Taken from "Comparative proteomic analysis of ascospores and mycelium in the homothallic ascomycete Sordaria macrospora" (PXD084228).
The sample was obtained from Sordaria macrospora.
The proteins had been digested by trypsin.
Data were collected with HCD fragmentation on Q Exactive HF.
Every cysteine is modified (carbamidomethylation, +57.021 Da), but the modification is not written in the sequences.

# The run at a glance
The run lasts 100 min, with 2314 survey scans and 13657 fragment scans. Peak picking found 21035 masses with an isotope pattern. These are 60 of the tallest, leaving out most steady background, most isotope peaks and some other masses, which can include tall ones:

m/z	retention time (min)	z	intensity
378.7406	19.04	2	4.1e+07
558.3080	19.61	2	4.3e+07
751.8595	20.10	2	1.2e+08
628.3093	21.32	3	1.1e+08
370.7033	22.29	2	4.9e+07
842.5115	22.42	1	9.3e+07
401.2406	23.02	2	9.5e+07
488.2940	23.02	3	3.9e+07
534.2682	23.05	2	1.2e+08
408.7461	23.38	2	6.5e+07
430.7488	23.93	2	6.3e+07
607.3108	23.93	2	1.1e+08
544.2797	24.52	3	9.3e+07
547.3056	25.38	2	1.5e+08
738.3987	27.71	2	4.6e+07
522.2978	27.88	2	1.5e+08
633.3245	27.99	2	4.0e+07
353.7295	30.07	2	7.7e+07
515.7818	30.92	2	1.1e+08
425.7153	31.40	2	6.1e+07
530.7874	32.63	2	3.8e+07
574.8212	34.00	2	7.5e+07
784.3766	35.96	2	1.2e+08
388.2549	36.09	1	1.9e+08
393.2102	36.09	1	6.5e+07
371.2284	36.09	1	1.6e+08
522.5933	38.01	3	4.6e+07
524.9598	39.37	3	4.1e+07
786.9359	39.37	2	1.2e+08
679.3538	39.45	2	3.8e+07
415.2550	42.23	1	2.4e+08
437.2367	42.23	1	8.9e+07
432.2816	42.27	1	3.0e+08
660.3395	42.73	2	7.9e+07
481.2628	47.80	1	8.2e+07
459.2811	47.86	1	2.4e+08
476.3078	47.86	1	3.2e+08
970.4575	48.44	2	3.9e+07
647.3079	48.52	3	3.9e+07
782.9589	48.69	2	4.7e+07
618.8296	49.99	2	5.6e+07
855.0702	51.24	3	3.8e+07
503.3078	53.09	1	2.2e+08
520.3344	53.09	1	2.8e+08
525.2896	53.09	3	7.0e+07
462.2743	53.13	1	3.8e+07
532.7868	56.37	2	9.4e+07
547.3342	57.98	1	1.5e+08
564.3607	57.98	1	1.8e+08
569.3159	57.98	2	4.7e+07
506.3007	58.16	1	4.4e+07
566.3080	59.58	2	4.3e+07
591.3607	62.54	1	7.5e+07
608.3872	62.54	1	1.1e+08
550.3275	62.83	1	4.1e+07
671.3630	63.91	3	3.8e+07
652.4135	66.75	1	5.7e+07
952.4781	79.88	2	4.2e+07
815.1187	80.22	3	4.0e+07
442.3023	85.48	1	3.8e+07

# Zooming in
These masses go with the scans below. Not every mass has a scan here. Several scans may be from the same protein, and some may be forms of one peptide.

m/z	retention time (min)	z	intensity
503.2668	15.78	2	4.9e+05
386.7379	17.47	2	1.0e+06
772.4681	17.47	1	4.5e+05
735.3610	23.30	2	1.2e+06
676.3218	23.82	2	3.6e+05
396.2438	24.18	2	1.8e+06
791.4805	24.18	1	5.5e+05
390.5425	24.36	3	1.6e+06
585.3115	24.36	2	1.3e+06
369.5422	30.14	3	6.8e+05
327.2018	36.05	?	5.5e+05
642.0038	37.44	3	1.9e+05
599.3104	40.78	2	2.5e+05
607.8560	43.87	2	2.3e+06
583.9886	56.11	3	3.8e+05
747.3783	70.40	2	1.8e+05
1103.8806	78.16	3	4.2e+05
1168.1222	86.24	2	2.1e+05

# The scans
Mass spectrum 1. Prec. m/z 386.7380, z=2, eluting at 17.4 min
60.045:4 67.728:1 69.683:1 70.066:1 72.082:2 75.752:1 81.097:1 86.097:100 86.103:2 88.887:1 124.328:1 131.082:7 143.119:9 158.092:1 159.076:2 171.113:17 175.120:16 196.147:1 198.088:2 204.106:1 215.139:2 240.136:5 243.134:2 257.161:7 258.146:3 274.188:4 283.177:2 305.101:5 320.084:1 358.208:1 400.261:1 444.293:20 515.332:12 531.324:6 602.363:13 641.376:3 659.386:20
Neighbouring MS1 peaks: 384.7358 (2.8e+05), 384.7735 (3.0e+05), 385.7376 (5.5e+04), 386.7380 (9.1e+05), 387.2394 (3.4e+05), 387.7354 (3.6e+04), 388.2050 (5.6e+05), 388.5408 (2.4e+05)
Peptide call: LGSAGIVR (confidence 99%)
Peak labels: 60.045 S immonium, 72.082 V immonium, 86.097 L/I immonium, 131.082 internal-SA-28, 143.119 a2, 158.092 y1-17, 159.076 internal-SA, 171.113 b2, 175.120 y1, 240.136 b3-18, 257.161 y2-17, 258.146 b3, 274.188 y2, 444.293 y4, 515.332 y5, 602.363 y6, 641.376 y7-18, 659.386 y7

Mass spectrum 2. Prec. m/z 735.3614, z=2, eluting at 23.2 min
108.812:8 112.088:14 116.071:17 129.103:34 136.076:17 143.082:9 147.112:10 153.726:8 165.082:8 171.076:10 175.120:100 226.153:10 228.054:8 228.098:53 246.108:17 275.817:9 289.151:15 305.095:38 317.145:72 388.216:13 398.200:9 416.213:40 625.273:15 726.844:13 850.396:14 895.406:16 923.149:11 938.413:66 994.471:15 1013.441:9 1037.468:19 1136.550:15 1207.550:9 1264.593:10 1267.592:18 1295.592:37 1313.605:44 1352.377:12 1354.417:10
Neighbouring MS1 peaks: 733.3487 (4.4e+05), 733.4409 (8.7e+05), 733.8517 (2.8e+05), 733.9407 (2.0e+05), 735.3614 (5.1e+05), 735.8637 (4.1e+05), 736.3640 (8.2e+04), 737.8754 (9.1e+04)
Peptide call: no reliable match

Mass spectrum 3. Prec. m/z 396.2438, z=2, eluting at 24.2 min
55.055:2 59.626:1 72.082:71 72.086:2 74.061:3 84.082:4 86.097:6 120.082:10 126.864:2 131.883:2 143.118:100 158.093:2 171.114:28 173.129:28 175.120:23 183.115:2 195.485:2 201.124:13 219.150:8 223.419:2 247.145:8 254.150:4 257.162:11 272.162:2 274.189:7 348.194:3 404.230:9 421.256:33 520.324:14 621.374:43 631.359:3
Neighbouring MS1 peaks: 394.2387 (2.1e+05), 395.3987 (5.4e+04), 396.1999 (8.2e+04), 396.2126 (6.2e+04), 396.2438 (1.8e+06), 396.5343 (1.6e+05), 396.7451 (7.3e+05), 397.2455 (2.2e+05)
Peptide call: AVTVFVR (confidence 99%)
Peak labels: 72.082 V immonium, 74.061 T immonium, 120.082 F immonium, 143.118 a2, 158.093 y1-17, 171.114 b2, 173.129 internal-VT-28, 175.120 y1, 183.115 internal-VT-18, 201.124 internal-VT, 219.150 internal-VF-28, 247.145 internal-VF, 254.150 b3-18, 257.162 y2-17, 272.162 b3, 274.189 y2, 348.194 internal-TVF, 404.230 y3-17, 421.256 y3, 520.324 y4, 621.374 y5

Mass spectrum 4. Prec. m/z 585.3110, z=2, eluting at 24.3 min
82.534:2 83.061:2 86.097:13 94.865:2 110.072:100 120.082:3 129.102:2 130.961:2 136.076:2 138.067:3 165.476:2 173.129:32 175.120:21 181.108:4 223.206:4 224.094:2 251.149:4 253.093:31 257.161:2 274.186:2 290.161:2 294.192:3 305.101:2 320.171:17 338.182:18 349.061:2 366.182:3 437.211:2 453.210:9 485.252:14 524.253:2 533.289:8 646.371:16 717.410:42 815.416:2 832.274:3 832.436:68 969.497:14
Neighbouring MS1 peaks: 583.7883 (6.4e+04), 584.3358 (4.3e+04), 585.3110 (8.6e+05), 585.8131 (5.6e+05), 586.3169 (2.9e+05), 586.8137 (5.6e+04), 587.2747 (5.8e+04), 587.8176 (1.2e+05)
Peptide call: SLHDALCVVR (confidence 99%)
Peak labels: 86.097 L/I immonium, 110.072 H immonium, 173.129 a2, 175.120 y1, 251.149 internal-LH, 253.093 internal-HD, 257.161 y2-17, 274.186 y2, 320.171 b3-18, 338.182 b3, 453.210 b4, 485.252 y8^2, 524.253 b5, 533.289 y4, 646.371 y5, 717.410 y6, 815.416 y7-17, 832.436 y7, 969.497 y8

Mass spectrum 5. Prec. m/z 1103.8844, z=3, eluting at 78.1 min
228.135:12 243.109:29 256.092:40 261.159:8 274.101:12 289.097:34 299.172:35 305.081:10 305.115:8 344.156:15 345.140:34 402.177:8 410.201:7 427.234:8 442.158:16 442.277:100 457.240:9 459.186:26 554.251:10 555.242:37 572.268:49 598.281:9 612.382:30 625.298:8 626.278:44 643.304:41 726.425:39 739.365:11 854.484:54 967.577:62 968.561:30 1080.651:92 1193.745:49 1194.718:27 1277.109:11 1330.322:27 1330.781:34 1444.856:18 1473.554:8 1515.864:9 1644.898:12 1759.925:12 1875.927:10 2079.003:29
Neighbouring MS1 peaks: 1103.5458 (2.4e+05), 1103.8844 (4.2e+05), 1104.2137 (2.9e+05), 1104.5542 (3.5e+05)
Peptide call: DTGANLAICQWGFDDEANHLLLQNGLPAVR isolated at M+1 (confidence 98%)
Peak labels: 228.135 internal-NL, 243.109 internal-QN, 256.092 b3-18, 274.101 b3, 289.097 internal-CQ, 299.172 internal-ANL, 344.156 internal-TGAN, 345.140 b4, 402.177 internal-ICQ, 442.158 b5-17, 442.277 y4, 459.186 b5, 554.251 b6-18, 555.242 b6-17, 572.268 b6, 612.382 y6, 625.298 b7-18, 626.278 b7-17, 643.304 b7, 726.425 y7, 739.365 b8-17, 854.484 y8, 967.577 y9, 1080.651 y10, 1193.745 y11, 1277.109 y22^2, 1330.781 y12, 1444.856 y13, 1515.864 y14, 1644.898 y15, 1759.925 y16

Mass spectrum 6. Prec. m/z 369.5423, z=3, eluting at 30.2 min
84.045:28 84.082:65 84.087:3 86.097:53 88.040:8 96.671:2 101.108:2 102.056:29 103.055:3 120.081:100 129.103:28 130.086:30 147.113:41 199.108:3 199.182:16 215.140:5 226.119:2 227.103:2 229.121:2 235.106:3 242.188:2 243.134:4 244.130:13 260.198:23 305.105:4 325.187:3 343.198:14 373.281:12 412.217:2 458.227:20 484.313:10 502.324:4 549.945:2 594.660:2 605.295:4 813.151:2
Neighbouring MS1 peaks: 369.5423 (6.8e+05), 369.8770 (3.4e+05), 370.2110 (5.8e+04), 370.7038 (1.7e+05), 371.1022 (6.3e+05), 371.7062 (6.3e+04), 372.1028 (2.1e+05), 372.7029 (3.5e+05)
Peptide call: KDVDFELIK (confidence 99%)
Peak labels: 84.045 E-18 immonium, 84.082 K-17 immonium, 86.097 L/I immonium, 88.040 D immonium, 101.108 a1, 102.056 E immonium, 120.081 F immonium, 129.103 y1-18, 130.086 y1-17, 147.113 y1, 215.140 internal-EL-28, 226.119 b2-18, 227.103 b2-17, 242.188 y2-18, 243.134 internal-EL, 244.130 b2, 260.198 y2, 325.187 b3-18, 343.198 b3, 373.281 y3, 458.227 b4, 484.313 y4-18, 502.324 y4, 605.295 b5

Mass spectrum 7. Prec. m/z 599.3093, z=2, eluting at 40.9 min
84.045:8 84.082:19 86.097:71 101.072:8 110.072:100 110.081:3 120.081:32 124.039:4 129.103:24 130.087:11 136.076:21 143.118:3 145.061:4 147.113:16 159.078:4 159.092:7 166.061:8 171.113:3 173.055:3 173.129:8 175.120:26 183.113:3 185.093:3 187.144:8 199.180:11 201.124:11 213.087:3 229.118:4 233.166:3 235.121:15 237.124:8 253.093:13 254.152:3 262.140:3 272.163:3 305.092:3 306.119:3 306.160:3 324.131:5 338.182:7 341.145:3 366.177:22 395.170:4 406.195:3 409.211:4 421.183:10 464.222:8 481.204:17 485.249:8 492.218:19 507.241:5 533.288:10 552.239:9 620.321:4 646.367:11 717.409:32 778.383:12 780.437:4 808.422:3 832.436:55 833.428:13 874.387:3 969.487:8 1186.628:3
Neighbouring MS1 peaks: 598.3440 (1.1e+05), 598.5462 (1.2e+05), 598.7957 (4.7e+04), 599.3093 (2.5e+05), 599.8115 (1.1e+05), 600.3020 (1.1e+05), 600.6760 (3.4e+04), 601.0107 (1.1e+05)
Against scan 4, the neutral mass is about 28.00 Da heavier. Recurring here: scan 4's y1, y4, y5, y6, y7, y8 and y8^2. Moved by the same mass: that scan's b3 to 366.177, b4 to 481.204, b5 to 552.239.
Peptide call: [Formyl]-SLHDALCVVR (confidence 70%); or S[Formyl]LHDALCVVR (confidence 15%)
Peak labels for the leading candidate: 86.097 L/I immonium, 110.072 H immonium, 175.120 y1, 201.124 a2, 229.118 b2, 253.093 internal-HD, 324.131 internal-HDA, 338.182 a3, 366.177 b3, 481.204 b4, 485.249 y8^2, 533.288 y4, 552.239 b5, 646.367 y5, 717.409 y6, 832.436 y7, 969.487 y8

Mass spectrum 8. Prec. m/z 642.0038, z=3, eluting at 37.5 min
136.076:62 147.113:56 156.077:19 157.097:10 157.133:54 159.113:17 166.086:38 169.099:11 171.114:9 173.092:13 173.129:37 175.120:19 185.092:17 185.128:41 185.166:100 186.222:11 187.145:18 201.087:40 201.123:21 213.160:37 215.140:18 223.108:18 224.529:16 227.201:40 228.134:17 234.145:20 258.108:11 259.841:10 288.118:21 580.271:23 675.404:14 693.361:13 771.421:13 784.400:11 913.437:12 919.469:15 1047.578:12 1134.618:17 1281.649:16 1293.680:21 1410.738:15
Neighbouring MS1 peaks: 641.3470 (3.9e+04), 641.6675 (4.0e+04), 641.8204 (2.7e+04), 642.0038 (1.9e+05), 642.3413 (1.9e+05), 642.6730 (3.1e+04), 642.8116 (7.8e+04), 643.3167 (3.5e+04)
Peptide call: IADTIEFSKEDTTNLVK (confidence 99%)
Peak labels: 147.113 y1, 157.133 a2, 185.128 b2, 288.118 internal-ADT, 675.404 y6, 919.469 y8, 1047.578 y9, 1134.618 y10, 1281.649 y11, 1410.738 y12

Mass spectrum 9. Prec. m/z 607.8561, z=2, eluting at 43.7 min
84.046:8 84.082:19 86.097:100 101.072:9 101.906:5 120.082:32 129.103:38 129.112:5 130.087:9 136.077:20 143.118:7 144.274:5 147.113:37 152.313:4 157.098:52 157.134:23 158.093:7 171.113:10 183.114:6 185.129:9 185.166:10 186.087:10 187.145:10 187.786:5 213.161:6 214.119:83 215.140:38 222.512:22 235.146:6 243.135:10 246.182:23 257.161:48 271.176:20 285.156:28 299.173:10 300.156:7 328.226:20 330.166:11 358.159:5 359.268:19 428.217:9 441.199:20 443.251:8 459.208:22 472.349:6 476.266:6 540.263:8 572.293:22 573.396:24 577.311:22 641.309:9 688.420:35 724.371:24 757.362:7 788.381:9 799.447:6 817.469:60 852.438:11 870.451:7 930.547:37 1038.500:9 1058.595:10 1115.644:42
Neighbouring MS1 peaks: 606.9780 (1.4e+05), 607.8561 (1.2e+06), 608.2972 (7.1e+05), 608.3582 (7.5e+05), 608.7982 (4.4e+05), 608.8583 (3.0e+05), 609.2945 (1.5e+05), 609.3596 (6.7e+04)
Peptide call: VGGALEDTLLVK (confidence 99%)
Peak labels: 84.046 E-18 immonium, 84.082 K-17 immonium, 86.097 L/I immonium, 129.103 a2, 130.087 y1-17, 147.113 y1, 157.098 b2, 157.134 internal-AL-28, 185.129 internal-AL, 185.166 internal-LV-28, 186.087 internal-GGA, 187.145 internal-TL-28, 213.161 internal-LV, 214.119 b3, 215.140 internal-TL, 243.135 internal-LE, 246.182 y2, 257.161 a4, 285.156 b4, 299.173 internal-GGAL, 328.226 internal-TLL, 330.166 internal-DTL, 358.159 internal-LED, 359.268 y3, 443.251 internal-DTLL, 459.208 internal-LEDT, 472.349 y4, 573.396 y5, 688.420 y6, 799.447 y7-18, 817.469 y7, 930.547 y8, 1058.595 y10, 1115.644 y11
Probable co-eluting peptide: IGEQFTAM[Oxidation]FR/2 at m/z 608.30, with 171.113 b2, 300.156 b3, 428.217 b4, 540.263 y4, 641.309 y5, 788.381 y6

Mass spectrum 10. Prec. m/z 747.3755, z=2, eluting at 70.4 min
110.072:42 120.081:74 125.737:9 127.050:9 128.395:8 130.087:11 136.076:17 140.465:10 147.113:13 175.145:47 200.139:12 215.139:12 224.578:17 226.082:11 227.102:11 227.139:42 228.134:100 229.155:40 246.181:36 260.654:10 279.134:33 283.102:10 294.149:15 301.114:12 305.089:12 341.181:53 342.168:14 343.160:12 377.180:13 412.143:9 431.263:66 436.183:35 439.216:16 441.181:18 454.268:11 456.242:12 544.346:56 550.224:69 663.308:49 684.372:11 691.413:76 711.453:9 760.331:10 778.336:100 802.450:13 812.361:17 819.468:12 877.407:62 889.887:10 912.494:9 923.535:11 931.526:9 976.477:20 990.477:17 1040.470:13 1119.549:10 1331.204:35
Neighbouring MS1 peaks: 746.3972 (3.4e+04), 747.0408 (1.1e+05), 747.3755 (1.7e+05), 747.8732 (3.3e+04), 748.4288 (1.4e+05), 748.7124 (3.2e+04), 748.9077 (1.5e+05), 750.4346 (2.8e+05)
Peptide call: [Acetyl]-ALNLDLSNAVM[Oxidation]M[Oxidation]K (confidence 90%)
Peak labels: 130.087 y1-17, 147.113 y1, 227.139 b2, 294.149 y2, 341.181 b3, 441.181 y3, 454.268 b4, 812.361 y7, 976.477 y9-64, 1040.470 y9

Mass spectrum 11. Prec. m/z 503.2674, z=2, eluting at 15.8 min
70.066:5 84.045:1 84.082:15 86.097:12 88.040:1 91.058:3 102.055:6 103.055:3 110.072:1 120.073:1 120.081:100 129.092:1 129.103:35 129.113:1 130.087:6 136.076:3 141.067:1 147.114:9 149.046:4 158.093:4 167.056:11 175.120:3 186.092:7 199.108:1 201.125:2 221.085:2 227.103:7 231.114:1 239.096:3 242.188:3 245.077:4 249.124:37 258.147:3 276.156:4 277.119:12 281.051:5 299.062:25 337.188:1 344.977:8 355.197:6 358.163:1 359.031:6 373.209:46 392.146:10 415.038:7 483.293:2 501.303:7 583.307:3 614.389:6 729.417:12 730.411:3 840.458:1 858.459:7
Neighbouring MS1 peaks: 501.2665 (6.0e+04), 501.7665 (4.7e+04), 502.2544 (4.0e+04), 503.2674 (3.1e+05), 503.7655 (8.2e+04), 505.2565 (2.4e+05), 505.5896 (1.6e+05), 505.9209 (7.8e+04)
Peptide call: FEDLKPEK (confidence 99%)
Peak labels: 70.066 P immonium, 84.045 E-18 immonium, 84.082 K-17 immonium, 86.097 L/I immonium, 88.040 D immonium, 102.055 E immonium, 120.081 F immonium, 129.103 y1-18, 130.087 y1-17, 147.114 y1, 199.108 internal-PE-28, 227.103 internal-PE, 242.188 internal-LK, 245.077 internal-ED, 249.124 a2, 258.147 y2-18, 276.156 y2, 277.119 b2, 355.197 y3-18, 358.163 internal-EDL, 373.209 y3, 392.146 b3, 483.293 y4-18, 501.303 y4, 614.389 y5, 729.417 y6, 858.459 y7

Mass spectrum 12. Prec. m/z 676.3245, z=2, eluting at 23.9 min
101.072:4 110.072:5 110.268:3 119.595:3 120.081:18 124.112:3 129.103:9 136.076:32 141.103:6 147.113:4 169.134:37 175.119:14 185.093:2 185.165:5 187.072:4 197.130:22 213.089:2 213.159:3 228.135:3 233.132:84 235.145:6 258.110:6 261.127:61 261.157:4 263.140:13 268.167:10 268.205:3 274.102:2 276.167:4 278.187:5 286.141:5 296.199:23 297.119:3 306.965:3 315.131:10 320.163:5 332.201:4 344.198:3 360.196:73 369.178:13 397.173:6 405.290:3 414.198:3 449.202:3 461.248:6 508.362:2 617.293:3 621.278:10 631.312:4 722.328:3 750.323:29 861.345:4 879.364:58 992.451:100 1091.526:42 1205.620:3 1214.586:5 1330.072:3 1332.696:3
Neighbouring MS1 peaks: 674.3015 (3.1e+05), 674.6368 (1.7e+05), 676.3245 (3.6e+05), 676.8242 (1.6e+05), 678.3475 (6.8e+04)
Peptide call: M[Oxidation]LVIEECANTR (confidence 99%)
Peak labels: 175.119 y1, 185.165 internal-LV-28, 197.130 b2-64, 213.159 internal-LV, 233.132 a2, 261.127 b2, 276.167 y2, 296.199 b3-64, 332.201 a3, 360.196 b3, 461.248 y4, 621.278 y5, 750.323 y6, 879.364 y7, 992.451 y8, 1091.526 y9

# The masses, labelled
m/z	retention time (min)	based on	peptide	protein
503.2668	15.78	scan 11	FEDLKPEK	T-complex protein 1 subunit epsilon (A0A8S8ZFU0)
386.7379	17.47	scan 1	LGSAGIVR	T-complex protein 1 subunit epsilon (A0A8S8ZFU0)
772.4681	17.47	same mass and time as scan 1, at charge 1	LGSAGIVR	T-complex protein 1 subunit epsilon (A0A8S8ZFU0)
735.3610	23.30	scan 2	unknown	-
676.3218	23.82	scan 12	M[Oxidation]LVIEECANTR	T-complex protein 1 subunit epsilon (A0A8S8ZFU0)
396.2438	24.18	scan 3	AVTVFVR	T-complex protein 1 subunit epsilon (A0A8S8ZFU0)
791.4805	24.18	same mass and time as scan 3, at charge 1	AVTVFVR	T-complex protein 1 subunit epsilon (A0A8S8ZFU0)
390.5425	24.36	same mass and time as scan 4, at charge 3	SLHDALCVVR	T-complex protein 1 subunit epsilon (A0A8S8ZFU0)
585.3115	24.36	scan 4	SLHDALCVVR	T-complex protein 1 subunit epsilon (A0A8S8ZFU0)
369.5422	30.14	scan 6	KDVDFELIK	T-complex protein 1 subunit epsilon (A0A8S8ZFU0)
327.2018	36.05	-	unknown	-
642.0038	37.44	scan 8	IADTIEFSKEDTTNLVK	T-complex protein 1 subunit epsilon (A0A8S8ZFU0)
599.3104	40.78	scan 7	[Formyl]-SLHDALCVVR (site uncertain)	T-complex protein 1 subunit epsilon (A0A8S8ZFU0)
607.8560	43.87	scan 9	VGGALEDTLLVK	T-complex protein 1 subunit epsilon (A0A8S8ZFU0)
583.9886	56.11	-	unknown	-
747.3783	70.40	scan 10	[Acetyl]-ALNLDLSNAVM[Oxidation]M[Oxidation]K	T-complex protein 1 subunit epsilon (A0A8S8ZFU0)
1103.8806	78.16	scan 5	DTGANLAICQWGFDDEANHLLLQNGLPAVR isolated at M+1	T-complex protein 1 subunit epsilon (A0A8S8ZFU0)
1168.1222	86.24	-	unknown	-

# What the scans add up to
- Scans 1, 3, 4, 5, 6, 7, 8, 9, 10, 11 and 12: 10 peptides of T-complex protein 1 subunit epsilon (SMACR_06155, A0A8S8ZFU0). These scans cover residues 2-14, 156-172, 207-215, 220-231, 299-328, 350-365, 376-393 and 406-415 of its 550 residues.